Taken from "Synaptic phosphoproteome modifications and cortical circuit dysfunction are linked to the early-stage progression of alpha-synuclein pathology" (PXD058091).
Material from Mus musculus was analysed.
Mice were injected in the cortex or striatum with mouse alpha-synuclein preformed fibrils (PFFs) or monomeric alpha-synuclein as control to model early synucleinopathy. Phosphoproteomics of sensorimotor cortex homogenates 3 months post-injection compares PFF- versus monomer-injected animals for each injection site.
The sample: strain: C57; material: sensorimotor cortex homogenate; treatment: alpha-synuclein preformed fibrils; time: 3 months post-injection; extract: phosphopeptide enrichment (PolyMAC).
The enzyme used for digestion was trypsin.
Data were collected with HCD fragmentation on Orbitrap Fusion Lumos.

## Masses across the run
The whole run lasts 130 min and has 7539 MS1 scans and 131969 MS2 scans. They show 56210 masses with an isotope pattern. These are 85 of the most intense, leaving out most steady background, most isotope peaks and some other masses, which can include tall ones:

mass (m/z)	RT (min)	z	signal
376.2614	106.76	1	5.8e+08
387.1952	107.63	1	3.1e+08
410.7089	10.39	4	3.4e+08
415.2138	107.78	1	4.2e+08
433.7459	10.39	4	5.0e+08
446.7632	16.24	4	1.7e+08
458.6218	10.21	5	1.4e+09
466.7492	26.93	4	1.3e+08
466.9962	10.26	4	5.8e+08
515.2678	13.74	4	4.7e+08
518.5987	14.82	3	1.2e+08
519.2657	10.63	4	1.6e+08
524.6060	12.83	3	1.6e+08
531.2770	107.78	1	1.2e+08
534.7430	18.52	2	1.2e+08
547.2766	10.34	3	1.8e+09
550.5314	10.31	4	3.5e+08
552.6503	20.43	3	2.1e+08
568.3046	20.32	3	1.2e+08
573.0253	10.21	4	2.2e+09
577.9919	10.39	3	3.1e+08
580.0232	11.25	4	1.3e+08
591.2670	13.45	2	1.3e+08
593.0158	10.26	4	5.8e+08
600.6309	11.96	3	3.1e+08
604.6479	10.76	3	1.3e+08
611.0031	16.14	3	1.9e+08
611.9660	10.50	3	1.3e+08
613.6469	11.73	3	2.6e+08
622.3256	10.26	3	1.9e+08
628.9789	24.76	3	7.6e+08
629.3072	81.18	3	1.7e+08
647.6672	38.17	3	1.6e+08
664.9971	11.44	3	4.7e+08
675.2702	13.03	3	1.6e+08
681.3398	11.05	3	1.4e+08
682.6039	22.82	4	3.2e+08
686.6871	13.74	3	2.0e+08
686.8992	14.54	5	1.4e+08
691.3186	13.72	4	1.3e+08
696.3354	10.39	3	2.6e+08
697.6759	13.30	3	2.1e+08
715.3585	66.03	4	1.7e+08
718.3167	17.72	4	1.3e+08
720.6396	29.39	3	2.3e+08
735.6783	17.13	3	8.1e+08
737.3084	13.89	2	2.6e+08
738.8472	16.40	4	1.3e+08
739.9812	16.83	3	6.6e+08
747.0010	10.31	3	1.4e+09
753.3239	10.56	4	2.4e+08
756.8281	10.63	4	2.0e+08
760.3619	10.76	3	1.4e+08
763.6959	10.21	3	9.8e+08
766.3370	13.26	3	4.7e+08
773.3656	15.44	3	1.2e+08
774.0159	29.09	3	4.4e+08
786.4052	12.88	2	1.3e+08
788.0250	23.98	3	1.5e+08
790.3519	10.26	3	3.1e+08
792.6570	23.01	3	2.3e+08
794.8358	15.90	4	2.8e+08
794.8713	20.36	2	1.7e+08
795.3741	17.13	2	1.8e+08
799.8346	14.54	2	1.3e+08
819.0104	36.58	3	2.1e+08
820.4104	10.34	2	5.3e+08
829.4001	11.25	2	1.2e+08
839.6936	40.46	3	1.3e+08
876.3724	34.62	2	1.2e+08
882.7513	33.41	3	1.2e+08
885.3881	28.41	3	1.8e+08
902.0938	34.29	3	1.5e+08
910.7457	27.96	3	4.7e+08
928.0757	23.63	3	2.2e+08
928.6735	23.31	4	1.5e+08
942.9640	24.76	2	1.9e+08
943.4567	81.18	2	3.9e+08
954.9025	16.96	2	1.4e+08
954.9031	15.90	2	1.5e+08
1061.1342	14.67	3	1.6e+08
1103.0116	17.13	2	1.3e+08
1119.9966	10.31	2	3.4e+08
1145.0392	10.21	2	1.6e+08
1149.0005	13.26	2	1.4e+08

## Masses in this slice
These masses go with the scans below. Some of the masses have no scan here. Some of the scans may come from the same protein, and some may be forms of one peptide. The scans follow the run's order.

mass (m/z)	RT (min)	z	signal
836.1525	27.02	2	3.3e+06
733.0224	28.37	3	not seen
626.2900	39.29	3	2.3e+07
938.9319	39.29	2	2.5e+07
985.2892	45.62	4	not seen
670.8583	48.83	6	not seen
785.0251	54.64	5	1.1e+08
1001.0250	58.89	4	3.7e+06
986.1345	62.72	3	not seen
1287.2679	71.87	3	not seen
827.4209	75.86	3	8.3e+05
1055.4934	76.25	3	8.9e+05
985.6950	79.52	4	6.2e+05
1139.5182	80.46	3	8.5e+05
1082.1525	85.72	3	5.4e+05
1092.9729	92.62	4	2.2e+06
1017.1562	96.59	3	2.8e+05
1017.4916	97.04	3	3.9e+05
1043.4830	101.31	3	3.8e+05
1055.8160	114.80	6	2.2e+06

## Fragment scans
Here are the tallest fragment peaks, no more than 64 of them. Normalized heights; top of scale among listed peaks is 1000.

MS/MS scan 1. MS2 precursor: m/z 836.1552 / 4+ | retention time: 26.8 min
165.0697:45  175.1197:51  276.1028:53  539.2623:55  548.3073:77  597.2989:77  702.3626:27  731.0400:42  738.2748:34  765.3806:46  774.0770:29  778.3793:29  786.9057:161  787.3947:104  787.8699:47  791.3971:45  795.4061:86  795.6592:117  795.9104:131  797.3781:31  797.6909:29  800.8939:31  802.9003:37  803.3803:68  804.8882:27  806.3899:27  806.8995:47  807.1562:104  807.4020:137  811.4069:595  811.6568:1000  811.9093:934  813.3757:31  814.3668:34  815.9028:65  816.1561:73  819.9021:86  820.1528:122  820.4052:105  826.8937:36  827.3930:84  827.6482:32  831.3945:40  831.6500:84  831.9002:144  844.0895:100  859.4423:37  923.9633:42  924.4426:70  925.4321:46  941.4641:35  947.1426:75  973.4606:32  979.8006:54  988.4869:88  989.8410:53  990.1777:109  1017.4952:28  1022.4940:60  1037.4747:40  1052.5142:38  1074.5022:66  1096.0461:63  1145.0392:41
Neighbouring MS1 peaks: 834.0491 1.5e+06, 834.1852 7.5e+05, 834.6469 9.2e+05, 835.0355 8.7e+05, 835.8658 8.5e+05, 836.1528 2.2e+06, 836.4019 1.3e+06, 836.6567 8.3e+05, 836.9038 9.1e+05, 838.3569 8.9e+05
Putative peptide: unknown

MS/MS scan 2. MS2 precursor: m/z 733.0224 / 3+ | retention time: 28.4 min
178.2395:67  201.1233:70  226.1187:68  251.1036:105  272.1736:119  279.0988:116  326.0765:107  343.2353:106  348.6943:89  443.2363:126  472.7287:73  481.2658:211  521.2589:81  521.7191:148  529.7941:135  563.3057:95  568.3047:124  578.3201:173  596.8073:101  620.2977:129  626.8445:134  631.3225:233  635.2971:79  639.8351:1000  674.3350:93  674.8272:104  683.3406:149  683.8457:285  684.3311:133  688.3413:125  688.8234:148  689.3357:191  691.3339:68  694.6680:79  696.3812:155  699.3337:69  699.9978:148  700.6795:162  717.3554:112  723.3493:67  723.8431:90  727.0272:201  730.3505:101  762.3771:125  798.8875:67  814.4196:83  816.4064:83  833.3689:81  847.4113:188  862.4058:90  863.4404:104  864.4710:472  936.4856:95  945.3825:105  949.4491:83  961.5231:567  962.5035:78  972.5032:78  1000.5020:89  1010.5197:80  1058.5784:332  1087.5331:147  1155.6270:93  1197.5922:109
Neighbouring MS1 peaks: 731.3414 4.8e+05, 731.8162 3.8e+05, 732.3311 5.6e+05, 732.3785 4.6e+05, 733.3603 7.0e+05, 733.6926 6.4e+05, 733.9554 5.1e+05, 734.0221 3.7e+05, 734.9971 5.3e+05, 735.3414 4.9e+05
Putative peptide: S(ph)GTPPPSPSGPPPPPAPQPQAR
Confidence: 0.50
Competing matches: SGT(ph)PPPSPSGPPPPPAPQPQAR (confidence 0.30); SGTPPPS(ph)PSGPPPPPAPQPQAR (confidence 0.05)
The fragments leave the site open.
Assignments (best match):
696.3812  y6
348.6943  y6²⁺
864.4710  y8
961.5231  y9
481.2658  y9²⁺
1058.5784  y10
529.7941  y10²⁺
1155.6270  y11
578.3201  y11²⁺
626.8445  y12²⁺
936.4856  y19²⁺
326.0765  b3
945.3825  b10

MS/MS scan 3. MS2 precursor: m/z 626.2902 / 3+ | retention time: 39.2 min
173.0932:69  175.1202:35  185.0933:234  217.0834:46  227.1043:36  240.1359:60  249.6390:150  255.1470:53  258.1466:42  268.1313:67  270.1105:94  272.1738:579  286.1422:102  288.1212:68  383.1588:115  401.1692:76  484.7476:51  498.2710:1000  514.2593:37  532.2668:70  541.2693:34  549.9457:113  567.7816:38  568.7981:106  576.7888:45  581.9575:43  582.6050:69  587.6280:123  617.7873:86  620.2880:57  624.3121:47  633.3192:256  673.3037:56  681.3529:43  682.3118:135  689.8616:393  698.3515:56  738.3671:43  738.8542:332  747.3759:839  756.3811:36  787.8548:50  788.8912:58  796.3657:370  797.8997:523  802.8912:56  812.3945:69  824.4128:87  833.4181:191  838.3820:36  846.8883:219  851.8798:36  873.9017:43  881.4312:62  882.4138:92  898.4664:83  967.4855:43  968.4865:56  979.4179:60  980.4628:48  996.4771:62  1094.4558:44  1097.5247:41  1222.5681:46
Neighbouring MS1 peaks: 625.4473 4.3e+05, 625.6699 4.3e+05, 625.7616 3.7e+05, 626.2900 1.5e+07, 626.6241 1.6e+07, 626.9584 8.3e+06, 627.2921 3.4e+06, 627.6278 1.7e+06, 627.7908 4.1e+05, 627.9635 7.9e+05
Putative peptide: (ac)-AATDLERVS(ph)NAEPEPR
Confidence: 0.99
Competing matches: none close
Assignments:
175.1202  y1
272.1738  y2
498.2710  y4
249.6390  y4²⁺
698.3515  y6
812.3945  y7
617.7873  y10²⁺
682.3118  y11²⁺
738.8542  y12²⁺
796.3657  y13²⁺
846.8883  y14²⁺
882.4138  y15²⁺
185.0933  b2
286.1422  b3
401.1692  b4
514.2593  b5
898.4664  b8
851.8798  b15²⁺
255.1470  y2-NH3
568.7981  y10-H3PO4²⁺
633.3192  y11-H3PO4²⁺
673.3037  y11-H2O²⁺
689.8616  y12-H3PO4²⁺
747.3759  y13-H3PO4²⁺
787.8548  y13-NH3²⁺
797.8997  y14-H3PO4²⁺
838.3820  y14-NH3²⁺
833.4181  y15-H3PO4²⁺
873.9017  y15-NH3²⁺
268.1313  b3-H2O
383.1588  b4-H2O
967.4855  b9-H3PO4
541.2693  b10-H3PO4²⁺
576.7888  b11-H3PO4²⁺
802.8912  b15-H3PO4²⁺
258.1466  a3
620.2880  parent-H2O³⁺
173.0932  int(AT)
217.0834  int(TD)
227.1043  int(EP)
270.1105  int(ATD-H2O)
288.1212  int(ATD)

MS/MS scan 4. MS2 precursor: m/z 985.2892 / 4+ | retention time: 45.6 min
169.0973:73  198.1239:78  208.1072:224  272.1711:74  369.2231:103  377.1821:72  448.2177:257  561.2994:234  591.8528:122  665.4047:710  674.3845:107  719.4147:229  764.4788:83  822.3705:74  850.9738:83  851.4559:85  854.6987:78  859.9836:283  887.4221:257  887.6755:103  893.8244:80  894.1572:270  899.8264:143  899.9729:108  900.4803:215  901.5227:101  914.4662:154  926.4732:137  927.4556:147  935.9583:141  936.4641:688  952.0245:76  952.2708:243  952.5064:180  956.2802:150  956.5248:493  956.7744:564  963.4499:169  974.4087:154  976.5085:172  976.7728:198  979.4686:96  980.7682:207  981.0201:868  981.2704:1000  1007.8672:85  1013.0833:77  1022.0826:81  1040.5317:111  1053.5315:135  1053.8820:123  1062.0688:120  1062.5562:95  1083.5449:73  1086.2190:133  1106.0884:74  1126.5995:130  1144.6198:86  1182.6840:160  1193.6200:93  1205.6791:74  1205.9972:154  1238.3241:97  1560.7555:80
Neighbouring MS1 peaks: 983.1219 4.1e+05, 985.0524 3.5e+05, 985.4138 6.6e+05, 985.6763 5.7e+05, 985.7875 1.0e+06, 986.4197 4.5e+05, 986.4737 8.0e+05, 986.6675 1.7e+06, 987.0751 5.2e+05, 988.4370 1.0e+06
Putative peptide: QPPAALIKPASSPPSQSASPVKPPS(ph)PGTPALHVPAKPPR
Confidence: 0.65
Competing matches: QPPAALIKPASSPPSQSAS(ph)PVKPPSPGTPALHVPAKPPR (confidence 0.10); QPPAALIKPASS(ph)PPSQSASPVKPPSPGTPALHVPAKPPR (confidence 0.05)
The fragments leave the site open.
Assignments (best match):
272.1711  y2
369.2231  y3
665.4047  y6
764.4788  y7
901.5227  y8
1182.6840  y11
591.8528  y11²⁺
719.4147  y14²⁺
851.4559  y16²⁺
899.9729  y17²⁺
1062.0688  y20²⁺
926.4732  y27³⁺
1040.5317  y31³⁺
1205.9972  y36³⁺
1238.3241  y37³⁺
850.9738  y17-H3PO4²⁺
1013.0833  y20-H3PO4²⁺
208.1072  b2-H2O
377.1821  b4-NH3
448.2177  b5-NH3
561.2994  b6-NH3
674.3845  b7-NH3
1144.6198  b12-NH3
198.1239  a2
980.7682  parent-H2O⁴⁺
981.0201  parent-NH3⁴⁺
900.4803  y17²⁺ iso1
981.2704  parent-NH3⁴⁺ iso1

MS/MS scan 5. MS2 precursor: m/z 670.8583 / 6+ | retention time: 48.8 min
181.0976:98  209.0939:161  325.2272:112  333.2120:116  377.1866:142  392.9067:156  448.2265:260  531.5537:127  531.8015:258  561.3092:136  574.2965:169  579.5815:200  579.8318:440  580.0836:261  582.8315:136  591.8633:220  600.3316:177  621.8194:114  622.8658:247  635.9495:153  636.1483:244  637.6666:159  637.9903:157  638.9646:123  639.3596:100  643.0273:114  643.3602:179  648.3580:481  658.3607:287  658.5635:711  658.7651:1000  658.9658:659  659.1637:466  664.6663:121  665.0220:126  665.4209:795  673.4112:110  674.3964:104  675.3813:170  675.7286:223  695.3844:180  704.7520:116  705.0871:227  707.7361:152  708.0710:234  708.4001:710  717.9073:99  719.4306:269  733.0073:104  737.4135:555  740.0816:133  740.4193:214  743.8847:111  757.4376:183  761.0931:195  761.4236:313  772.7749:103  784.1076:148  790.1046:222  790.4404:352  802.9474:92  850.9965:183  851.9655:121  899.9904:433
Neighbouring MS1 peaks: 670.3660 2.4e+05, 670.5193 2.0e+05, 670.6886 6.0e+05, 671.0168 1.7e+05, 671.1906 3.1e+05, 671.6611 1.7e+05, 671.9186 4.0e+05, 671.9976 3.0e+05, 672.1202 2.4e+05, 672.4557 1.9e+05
Putative peptide: no peptide assigned

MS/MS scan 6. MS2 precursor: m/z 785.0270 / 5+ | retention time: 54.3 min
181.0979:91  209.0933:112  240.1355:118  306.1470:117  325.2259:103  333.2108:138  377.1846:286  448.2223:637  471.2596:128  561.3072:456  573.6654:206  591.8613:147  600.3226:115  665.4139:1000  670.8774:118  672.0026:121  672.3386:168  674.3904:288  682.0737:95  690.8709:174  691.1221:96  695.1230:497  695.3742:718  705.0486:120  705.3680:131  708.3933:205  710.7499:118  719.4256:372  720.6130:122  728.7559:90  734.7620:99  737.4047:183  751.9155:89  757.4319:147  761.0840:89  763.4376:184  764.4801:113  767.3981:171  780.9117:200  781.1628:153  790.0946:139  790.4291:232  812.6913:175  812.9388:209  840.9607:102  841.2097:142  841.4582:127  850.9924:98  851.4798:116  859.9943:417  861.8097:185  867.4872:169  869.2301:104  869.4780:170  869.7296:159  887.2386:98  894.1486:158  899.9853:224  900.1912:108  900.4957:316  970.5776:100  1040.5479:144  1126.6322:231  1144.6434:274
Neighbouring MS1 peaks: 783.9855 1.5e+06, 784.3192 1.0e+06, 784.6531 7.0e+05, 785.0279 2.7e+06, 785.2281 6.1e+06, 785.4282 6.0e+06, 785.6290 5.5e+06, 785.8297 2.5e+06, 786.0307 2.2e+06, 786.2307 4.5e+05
Putative peptide: (pyro)-QPPAALIKPASSPPSQSAS(ph)PVKPPSPGTPALHVPAKPPR
Confidence: 0.50
Competing matches: (pyro)-QPPAALIKPASSPPSQSASPVKPPS(ph)PGTPALHVPAKPPR (confidence 0.15); (pyro)-QPPAALIKPASSPPSQS(ph)ASPVKPPSPGTPALHVPAKPPR (confidence 0.10); (pyro)-QPPAALIKPASSPPS(ph)QSASPVKPPSPGTPALHVPAKPPR (confidence 0.10)
The fragments leave the site open.
Assignments (best match):
665.4139  y6
333.2108  y6²⁺
764.4801  y7
591.8613  y11²⁺
719.4256  y14²⁺
859.9943  y17²⁺
573.6654  y17³⁺
737.4047  y21³⁺
761.0840  y22³⁺
790.0946  y23³⁺
894.1486  y26³⁺
1040.5479  y31³⁺
209.0933  b2
306.1470  b3
377.1846  b4
448.2223  b5
561.3072  b6
674.3904  b7
970.5776  b10
1144.6434  b12
767.3981  b23³⁺
850.9924  y17-H2O²⁺
851.4798  y17-NH3²⁺
1126.6322  b12-H2O
181.0979  a2
240.1355  int(PAA)
325.2259  int(PVK)
790.4291  y23³⁺ iso1

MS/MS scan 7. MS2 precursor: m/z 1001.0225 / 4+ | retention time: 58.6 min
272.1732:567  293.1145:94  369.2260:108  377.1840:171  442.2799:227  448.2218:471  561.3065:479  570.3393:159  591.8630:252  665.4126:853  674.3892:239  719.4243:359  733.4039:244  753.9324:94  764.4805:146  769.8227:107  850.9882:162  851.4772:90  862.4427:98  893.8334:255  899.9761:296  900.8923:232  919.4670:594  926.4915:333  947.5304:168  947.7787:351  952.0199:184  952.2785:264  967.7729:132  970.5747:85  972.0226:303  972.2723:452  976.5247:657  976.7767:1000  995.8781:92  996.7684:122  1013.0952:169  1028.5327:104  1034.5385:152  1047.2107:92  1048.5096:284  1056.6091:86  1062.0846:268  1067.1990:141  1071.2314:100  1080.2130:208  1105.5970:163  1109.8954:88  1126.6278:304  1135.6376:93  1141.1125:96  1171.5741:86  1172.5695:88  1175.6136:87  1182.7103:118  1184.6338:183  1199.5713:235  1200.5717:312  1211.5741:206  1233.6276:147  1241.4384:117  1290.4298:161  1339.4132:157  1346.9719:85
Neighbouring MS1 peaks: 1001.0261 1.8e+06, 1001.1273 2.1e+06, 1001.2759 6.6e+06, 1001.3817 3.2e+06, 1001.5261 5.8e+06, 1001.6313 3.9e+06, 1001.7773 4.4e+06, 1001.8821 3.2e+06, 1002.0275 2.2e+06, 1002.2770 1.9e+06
Putative peptide: (pyro)-QPPAALIKPASS(ph)PPSQSASPVKPPS(ph)PGTPALHVPAKPPR
Confidence: 0.65
Competing matches: (pyro)-QPPAALIKPAS(ph)SPPSQSASPVKPPS(ph)PGTPALHVPAKPPR (confidence 0.30)
The fragments leave the site open.
Assignments (best match):
272.1732  y2
369.2260  y3
665.4126  y6
764.4805  y7
1182.7103  y11
591.8630  y11²⁺
719.4243  y14²⁺
899.9761  y17²⁺
1062.0846  y20²⁺
1105.5970  y21²⁺
1141.1125  y22²⁺
1184.6338  y23²⁺
926.4915  y27³⁺
1067.1990  y31³⁺
1109.8954  y32³⁺
377.1840  b4
448.2218  b5
561.3065  b6
674.3892  b7
970.5747  b10
753.9324  y15-H3PO4²⁺
850.9882  y17-H3PO4²⁺
1013.0952  y20-H3PO4²⁺
1056.6091  y21-H3PO4²⁺
1135.6376  y23-H3PO4²⁺
1126.6278  b12-H3PO4
1233.6276  b25-H3PO4²⁺
976.5247  parent-H3PO4⁴⁺
996.7684  parent-NH3⁴⁺
976.7767  parent-H3PO4⁴⁺ iso1

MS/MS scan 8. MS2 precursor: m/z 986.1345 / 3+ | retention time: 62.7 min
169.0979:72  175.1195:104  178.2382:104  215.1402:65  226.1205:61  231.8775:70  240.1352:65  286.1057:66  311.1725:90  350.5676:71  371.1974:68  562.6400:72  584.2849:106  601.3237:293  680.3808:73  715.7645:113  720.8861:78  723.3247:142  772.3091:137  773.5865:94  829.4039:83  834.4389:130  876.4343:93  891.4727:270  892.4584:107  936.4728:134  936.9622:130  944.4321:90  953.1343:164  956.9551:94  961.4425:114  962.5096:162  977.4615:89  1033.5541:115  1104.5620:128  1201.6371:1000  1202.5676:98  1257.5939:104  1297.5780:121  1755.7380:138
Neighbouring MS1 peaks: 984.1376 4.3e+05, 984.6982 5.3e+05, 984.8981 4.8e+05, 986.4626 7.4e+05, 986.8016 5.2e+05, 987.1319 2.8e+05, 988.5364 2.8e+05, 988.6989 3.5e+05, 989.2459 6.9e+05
Putative peptide: YAAS(ph)DSEPERDELLVPAAAGPYATVQR
Confidence: 0.55
Competing matches: YAASDS(ph)EPERDELLVPAAAGPYATVQR (confidence 0.35)
The fragments leave the site open.
Assignments (best match):
175.1195  y1
834.4389  y7
891.4727  y8
962.5096  y9
1033.5541  y10
1104.5620  y11
1201.6371  y12
601.3237  y12²⁺
715.7645  b12²⁺
772.3091  b13²⁺
1755.7380  b15
723.3247  b13-H3PO4²⁺
829.4039  b15-H3PO4²⁺
169.0979  int(PA)
226.1205  int(AGP)
240.1352  int(PAA)
311.1725  int(PAAA)

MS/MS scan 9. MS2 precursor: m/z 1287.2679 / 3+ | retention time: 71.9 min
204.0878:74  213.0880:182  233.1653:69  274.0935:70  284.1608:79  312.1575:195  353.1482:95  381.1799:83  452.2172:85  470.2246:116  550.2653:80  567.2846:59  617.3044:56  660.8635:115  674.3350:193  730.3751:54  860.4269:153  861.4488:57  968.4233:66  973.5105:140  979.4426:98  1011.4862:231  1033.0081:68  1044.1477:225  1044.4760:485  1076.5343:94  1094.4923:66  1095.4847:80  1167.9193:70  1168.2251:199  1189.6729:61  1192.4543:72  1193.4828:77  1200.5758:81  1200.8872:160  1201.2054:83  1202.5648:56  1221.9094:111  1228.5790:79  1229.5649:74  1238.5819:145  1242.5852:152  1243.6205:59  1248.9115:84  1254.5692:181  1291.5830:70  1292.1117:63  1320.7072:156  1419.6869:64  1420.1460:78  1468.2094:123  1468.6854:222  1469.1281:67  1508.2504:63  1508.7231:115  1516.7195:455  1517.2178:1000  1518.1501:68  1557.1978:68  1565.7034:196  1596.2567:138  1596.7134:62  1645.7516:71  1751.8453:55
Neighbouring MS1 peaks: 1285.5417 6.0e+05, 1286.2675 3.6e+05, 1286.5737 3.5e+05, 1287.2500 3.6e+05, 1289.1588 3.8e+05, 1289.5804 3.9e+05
Putative peptide: FLPDVSAPPPEEPHS(ph)DSEGAGSGAQPHLLSVPELC(cam)R
Confidence: 0.75
Competing matches: FLPDVSAPPPEEPHSDSEGAGS(ph)GAQPHLLSVPELC(cam)R (confidence 0.05); FLPDVSAPPPEEPHSDS(ph)EGAGSGAQPHLLSVPELC(cam)R (confidence 0.05)
The fragments leave the site open.
Assignments (best match):
674.3350  y5
860.4269  y7
973.5105  y8
1320.7072  y11
660.8635  y11²⁺
1033.0081  y20²⁺
1565.7034  y29²⁺
730.3751  b7
1516.7195  y29-H3PO4²⁺
1557.1978  y29-NH3²⁺
233.1653  a2
284.1608  int(SVP)
312.1575  int(PDV)
470.2246  int(PDVSA)
1517.2178  y29-H3PO4²⁺ iso1

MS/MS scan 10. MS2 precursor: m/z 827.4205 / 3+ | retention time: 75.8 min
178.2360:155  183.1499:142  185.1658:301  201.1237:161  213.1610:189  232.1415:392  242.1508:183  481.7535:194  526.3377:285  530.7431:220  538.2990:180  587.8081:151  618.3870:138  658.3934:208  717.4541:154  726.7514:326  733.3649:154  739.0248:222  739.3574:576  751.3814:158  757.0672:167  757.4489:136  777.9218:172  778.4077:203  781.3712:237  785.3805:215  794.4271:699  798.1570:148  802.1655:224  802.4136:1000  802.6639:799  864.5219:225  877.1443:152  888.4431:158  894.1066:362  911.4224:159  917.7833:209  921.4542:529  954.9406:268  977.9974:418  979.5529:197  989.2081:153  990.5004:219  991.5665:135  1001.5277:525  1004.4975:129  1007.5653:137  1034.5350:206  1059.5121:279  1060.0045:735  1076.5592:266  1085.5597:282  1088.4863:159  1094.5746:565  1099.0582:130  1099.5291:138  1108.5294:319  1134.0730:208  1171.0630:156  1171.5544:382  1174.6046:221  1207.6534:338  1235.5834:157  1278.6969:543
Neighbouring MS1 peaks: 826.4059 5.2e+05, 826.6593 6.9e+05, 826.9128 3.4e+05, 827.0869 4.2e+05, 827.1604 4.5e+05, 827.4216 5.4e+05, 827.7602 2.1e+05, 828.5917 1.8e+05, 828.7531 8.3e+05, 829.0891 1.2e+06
Putative peptide: LVSS(ph)ESKNYIALDDFVELTKK with an M+1 precursor
Confidence: 0.40
Competing matches: LVS(ph)SESKNYIALDDFVELTKK with an M+1 precursor (confidence 0.30); LVSSES(ph)KNYIALDDFVELTKK with an M+1 precursor (confidence 0.25)
The fragments leave the site open.
Assignments (best match):
618.3870  y5
717.4541  y6
864.5219  y7
979.5529  y8
1094.5746  y9
1207.6534  y10
1278.6969  y11
777.9218  y13²⁺
213.1610  b2
1088.4863  b9
1076.5592  y9-H2O
990.5004  b9-H3PO4
1174.6046  b11-H3PO4
587.8081  b11-H3PO4²⁺
185.1658  a2
794.4271  parent-H3PO4³⁺

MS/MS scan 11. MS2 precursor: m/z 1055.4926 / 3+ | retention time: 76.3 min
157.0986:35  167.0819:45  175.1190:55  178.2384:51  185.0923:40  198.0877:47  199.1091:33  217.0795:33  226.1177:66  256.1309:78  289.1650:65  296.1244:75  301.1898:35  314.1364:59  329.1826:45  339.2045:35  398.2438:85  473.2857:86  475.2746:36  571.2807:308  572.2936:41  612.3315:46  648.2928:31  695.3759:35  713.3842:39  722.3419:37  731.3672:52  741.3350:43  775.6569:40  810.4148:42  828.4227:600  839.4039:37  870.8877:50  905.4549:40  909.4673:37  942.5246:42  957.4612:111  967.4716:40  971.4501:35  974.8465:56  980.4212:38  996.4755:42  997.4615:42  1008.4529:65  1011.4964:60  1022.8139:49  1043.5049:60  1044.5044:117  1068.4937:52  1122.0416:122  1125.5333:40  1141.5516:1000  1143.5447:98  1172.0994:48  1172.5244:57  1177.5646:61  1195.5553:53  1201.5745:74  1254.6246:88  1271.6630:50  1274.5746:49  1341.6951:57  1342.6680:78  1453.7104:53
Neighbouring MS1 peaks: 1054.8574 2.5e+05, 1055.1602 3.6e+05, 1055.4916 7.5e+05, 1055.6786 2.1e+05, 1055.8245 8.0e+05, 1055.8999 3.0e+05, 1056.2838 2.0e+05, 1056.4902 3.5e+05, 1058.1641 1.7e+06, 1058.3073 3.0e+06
Putative peptide: ATTPQLTDVSEDLDQQS(ph)LPSEPEEALNR with an M+1 precursor
Confidence: 0.75
Competing matches: ATTPQLTDVS(ph)EDLDQQSLPSEPEEALNR with an M+1 precursor (confidence 0.10)
The fragments leave the site open.
Assignments (best match):
175.1190  y1
289.1650  y2
473.2857  y4
731.3672  y6
957.4612  y8
1044.5044  y9
1141.5516  y10
571.2807  y10²⁺
1254.6246  y11
612.3315  b6
713.3842  b7
828.4227  b8
1143.5447  b11
256.1309  b3-H2O
695.3759  b7-H2O
810.4148  b8-H2O
909.4673  b9-H2O
1125.5333  b11-H2O
157.0986  int(PS-CO)
167.0819  int(PS-H2O)
185.0923  int(PS)
199.1091  int(TP)
226.1177  int(PQ)
296.1244  int(PSE-H2O)
314.1364  int(PSE)
339.2045  int(PQL)

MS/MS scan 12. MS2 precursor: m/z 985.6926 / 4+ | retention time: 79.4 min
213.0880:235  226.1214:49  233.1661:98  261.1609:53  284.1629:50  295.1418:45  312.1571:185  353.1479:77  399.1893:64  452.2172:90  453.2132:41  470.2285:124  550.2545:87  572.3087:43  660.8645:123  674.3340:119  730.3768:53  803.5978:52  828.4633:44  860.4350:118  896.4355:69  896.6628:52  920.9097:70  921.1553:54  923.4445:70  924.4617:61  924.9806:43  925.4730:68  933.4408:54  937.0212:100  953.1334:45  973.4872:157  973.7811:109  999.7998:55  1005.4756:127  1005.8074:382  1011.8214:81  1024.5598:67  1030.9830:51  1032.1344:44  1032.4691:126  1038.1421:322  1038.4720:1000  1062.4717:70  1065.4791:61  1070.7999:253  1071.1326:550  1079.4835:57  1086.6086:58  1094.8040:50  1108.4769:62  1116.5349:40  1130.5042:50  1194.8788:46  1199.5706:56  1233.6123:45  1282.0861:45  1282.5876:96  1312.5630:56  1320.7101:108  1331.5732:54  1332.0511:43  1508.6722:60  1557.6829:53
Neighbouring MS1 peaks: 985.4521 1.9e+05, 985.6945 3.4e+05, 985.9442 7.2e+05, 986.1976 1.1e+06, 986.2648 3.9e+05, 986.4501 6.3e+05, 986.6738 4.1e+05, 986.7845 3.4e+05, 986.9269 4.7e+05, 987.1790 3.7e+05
Putative peptide: FLPDVSAPPPEEPHS(ph)DS(ph)EGAGSGAQPHLLSVPELC(cam)R
Confidence: 0.65
Competing matches: FLPDVS(ph)APPPEEPHSDS(ph)EGAGSGAQPHLLSVPELC(cam)R (confidence 0.05); FLPDVSAPPPEEPHS(ph)DSEGAGS(ph)GAQPHLLSVPELC(cam)R (confidence 0.05); FLPDVS(ph)APPPEEPHS(ph)DSEGAGSGAQPHLLSVPELC(cam)R (confidence 0.05)
The fragments leave the site open.
Assignments (best match):
674.3340  y5
860.4350  y7
1086.6086  y9
1320.7101  y11
660.8645  y11²⁺
924.9806  y18²⁺
1130.5042  y21²⁺
1070.7999  y29³⁺
261.1609  b2
572.3087  b5
730.3768  b7
1282.0861  y24-H3PO4²⁺
233.1661  a2
1071.1326  y29³⁺ iso1
1282.5876  y24-H3PO4²⁺ iso1

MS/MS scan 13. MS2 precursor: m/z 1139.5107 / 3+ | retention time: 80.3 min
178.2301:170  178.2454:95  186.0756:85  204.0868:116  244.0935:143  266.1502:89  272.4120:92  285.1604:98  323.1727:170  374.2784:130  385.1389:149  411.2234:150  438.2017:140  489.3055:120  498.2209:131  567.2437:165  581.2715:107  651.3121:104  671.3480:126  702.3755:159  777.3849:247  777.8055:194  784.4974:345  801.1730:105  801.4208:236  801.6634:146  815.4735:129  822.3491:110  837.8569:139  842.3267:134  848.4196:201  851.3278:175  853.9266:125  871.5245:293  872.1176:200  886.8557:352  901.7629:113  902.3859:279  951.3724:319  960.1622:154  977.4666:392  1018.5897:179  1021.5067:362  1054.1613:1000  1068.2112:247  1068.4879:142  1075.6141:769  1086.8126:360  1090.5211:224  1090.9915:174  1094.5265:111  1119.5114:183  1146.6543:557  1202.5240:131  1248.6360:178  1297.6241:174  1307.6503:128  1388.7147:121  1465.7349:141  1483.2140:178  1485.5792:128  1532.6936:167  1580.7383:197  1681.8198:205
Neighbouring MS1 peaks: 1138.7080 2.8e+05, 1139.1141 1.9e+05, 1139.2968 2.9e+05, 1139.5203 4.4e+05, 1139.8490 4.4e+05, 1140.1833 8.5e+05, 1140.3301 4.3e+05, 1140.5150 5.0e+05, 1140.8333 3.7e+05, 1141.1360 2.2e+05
Putative peptide: SAPPAGDEPLAETES(ph)ES(ph)EAELAGFSPVVDVKK
Confidence: 0.85
Competing matches: none close
Assignments:
374.2784  y3
489.3055  y4
784.4974  y7
871.5245  y8
1018.5897  y9
1075.6141  y10
1146.6543  y11
1090.9915  y19²⁺
1532.6936  y28²⁺
822.3491  b9
977.4666  y18-H3PO4²⁺
1297.6241  y24-H3PO4²⁺
1580.7383  y30-H3PO4²⁺
244.0935  int(AGD)
266.1502  int(APP)
323.1727  int(PPAG)
411.2234  int(EPLA)
438.2017  int(PPAGD)
567.2437  int(PPAGDE)

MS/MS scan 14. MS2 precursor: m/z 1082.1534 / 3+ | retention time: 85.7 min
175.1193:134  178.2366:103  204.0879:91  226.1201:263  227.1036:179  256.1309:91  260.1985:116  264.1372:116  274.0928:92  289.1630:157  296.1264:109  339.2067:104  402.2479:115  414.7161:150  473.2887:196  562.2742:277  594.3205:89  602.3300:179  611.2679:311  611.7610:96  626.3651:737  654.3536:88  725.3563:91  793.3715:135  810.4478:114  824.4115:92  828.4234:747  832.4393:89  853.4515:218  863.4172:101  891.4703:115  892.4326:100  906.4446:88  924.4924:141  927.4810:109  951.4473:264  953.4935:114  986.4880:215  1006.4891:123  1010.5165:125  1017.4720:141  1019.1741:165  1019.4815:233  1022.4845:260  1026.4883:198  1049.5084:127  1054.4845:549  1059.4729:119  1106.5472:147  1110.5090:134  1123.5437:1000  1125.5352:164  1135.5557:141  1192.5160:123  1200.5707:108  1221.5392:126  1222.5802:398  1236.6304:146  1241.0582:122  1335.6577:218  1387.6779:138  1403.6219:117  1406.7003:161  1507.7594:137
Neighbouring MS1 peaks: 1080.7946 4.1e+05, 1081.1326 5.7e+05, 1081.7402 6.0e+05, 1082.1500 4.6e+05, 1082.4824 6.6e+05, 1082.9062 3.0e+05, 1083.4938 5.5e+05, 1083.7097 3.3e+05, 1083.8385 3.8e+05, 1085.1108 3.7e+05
Putative peptide: ATTPQLTDVSEDLDQQS(ph)LPS(ph)EPEEALNR with an M+1 precursor
Confidence: 0.75
Competing matches: ATTPQLTDVS(ph)EDLDQQSLPS(ph)EPEEALNR with an M+1 precursor (confidence 0.05)
The fragments leave the site open.
Assignments (best match):
175.1193  y1
289.1630  y2
402.2479  y3
473.2887  y4
602.3300  y5
414.7161  y7²⁺
611.2679  y10²⁺
828.4234  b8
927.4810  b9
1026.4883  y9-H3PO4
1123.5437  y10-H3PO4
562.2742  y10-H3PO4²⁺
1236.6304  y11-H3PO4
1403.6219  y12-H3PO4
256.1309  b3-H2O
594.3205  b6-H2O
1125.5352  b11-H2O
339.2067  int(PQL)
654.3536  int(PQLTDV)

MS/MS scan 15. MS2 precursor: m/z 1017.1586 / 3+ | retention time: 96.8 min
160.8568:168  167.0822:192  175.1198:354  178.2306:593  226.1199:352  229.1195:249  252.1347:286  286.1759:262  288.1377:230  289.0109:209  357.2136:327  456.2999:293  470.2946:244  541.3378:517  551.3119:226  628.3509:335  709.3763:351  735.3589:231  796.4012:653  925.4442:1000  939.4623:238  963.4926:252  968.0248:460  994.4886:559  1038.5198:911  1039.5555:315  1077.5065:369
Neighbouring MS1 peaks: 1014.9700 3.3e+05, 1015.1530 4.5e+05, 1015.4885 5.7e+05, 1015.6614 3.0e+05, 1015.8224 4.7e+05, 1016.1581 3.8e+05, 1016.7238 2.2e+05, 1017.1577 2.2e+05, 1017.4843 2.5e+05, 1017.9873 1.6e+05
Putative peptide: TALALAITDSELSDEEAS(ph)ILESGGFSVSR with an M+1 precursor
Confidence: 0.45
Competing matches: TALALAITDS(ph)ELSDEEASILESGGFSVSR with an M+1 precursor (confidence 0.15); TALALAITDSELS(ph)DEEASILESGGFSVSR with an M+1 precursor (confidence 0.15); TALALAIT(ph)DSELSDEEASILESGGFSVSR with an M+1 precursor (confidence 0.10)
The fragments leave the site open.
Assignments (best match):
175.1198  y1
709.3763  y7
796.4012  y8
925.4442  y9
1038.5198  y10
286.1759  b3
357.2136  b4
470.2946  b5
541.3378  b6

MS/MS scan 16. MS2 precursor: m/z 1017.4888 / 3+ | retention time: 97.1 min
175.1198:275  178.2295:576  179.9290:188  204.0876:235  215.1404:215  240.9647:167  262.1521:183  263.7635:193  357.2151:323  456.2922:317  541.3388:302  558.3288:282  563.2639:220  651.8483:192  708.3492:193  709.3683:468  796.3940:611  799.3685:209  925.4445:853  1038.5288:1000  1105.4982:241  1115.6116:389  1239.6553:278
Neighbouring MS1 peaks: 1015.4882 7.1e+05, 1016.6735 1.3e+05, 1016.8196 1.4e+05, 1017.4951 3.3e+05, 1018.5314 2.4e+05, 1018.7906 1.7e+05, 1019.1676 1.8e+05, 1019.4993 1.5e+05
Putative peptide: TALALAITDSELSDEEAS(ph)ILESGGFSVSR with an M+2 precursor
Confidence: 0.35
Competing matches: TALALAITDS(ph)ELSDEEASILESGGFSVSR with an M+2 precursor (confidence 0.20); TALALAITDSELS(ph)DEEASILESGGFSVSR with an M+2 precursor (confidence 0.20); TALALAIT(ph)DSELSDEEASILESGGFSVSR with an M+2 precursor (confidence 0.10)
The fragments leave the site open.
Assignments (best match):
175.1198  y1
262.1521  y2
709.3683  y7
796.3940  y8
925.4445  y9
1038.5288  y10
357.2151  b4
541.3388  b6
215.1404  int(IT)

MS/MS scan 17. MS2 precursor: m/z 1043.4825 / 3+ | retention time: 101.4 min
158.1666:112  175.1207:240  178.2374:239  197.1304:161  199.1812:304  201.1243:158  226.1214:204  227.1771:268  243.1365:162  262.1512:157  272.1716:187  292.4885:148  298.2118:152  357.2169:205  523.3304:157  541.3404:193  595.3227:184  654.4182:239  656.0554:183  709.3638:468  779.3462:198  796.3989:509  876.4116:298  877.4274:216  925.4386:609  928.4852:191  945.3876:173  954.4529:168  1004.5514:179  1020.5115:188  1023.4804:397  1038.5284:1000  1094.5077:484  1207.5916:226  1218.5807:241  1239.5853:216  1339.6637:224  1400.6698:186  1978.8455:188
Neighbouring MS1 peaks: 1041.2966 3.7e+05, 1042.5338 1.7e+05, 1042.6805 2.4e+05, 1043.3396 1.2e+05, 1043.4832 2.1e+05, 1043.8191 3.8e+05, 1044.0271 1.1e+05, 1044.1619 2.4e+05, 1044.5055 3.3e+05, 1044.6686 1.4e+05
Putative peptide: TALALAITDS(ph)ELSDEEAS(ph)ILESGGFSVSR
Confidence: 0.45
Competing matches: TALALAITDS(ph)ELS(ph)DEEASILESGGFSVSR (confidence 0.20); TALALAITDSELS(ph)DEEAS(ph)ILESGGFSVSR (confidence 0.10); TALALAIT(ph)DSELSDEEAS(ph)ILESGGFSVSR (confidence 0.05)
The fragments leave the site open.
Assignments (best match):
175.1207  y1
262.1512  y2
595.3227  y5
709.3638  y7
796.3989  y8
925.4386  y9
1038.5284  y10
357.2169  b4
541.3404  b6
654.4182  b7
1020.5115  y10-H2O
876.4116  y17-H3PO4²⁺
523.3304  b6-H2O
199.1812  int(IL-CO)
201.1243  int(LS)
227.1771  int(IL)
243.1365  int(EL)
298.2118  int(LAL)

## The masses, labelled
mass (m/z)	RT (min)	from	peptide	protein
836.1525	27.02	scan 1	unassigned	-
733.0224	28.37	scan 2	S(ph)GTPPPSPSGPPPPPAPQPQAR (site uncertain)	Wfs1
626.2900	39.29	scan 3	(ac)-AATDLERVS(ph)NAEPEPR	Septin8
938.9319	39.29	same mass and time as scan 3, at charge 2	(ac)-AATDLERVS(ph)NAEPEPR	Septin8
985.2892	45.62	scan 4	QPPAALIKPASSPPSQSASPVKPPS(ph)PGTPALHVPAKPPR (site uncertain)	Caskin1
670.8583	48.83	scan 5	unassigned	-
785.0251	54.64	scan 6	(pyro)-QPPAALIKPASSPPSQSAS(ph)PVKPPSPGTPALHVPAKPPR (site uncertain)	Caskin1
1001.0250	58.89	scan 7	(pyro)-QPPAALIKPASS(ph)PPSQSASPVKPPS(ph)PGTPALHVPAKPPR (site uncertain)	Caskin1
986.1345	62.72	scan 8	YAAS(ph)DSEPERDELLVPAAAGPYATVQR (site uncertain)	Caskin1
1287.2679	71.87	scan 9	FLPDVSAPPPEEPHS(ph)DSEGAGSGAQPHLLSVPELC(cam)R (site uncertain)	Retreg2
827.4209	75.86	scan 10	LVSS(ph)ESKNYIALDDFVELTKK with an M+1 precursor (site uncertain)	Wfs1
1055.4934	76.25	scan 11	ATTPQLTDVSEDLDQQS(ph)LPSEPEEALNR with an M+1 precursor (site uncertain)	Retreg2
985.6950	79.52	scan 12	FLPDVSAPPPEEPHS(ph)DS(ph)EGAGSGAQPHLLSVPELC(cam)R (site uncertain)	Retreg2
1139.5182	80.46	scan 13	SAPPAGDEPLAETES(ph)ES(ph)EAELAGFSPVVDVKK	Retreg2
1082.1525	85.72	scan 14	ATTPQLTDVSEDLDQQS(ph)LPS(ph)EPEEALNR with an M+1 precursor (site uncertain)	Retreg2
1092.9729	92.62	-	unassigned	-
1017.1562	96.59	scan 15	TALALAITDSELSDEEAS(ph)ILESGGFSVSR with an M+1 precursor (site uncertain)	Retreg2
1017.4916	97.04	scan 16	TALALAITDSELSDEEAS(ph)ILESGGFSVSR with an M+2 precursor (site uncertain)	Retreg2
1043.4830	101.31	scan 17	TALALAITDS(ph)ELSDEEAS(ph)ILESGGFSVSR (site uncertain)	Retreg2
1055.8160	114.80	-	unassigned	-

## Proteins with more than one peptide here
- Scans 2 and 10: 2 peptides of Wolframin (Wfs1, P56695). These scans cover residues 3-24 and 234-254 of its 890 residues.
- Scans 4, 6, 7 and 8: 2 peptides of Caskin-1 (Caskin1, Q6P9K8). These scans cover residues 888-914 and 1308-1346 of its 1431 residues.
- Scans 9, 11, 12, 13, 14, 15, 16 and 17: 4 peptides of Reticulophagy regulator 2 (Retreg2, Q6NS82). These scans cover residues 119-154 and 262-350 of its 541 residues.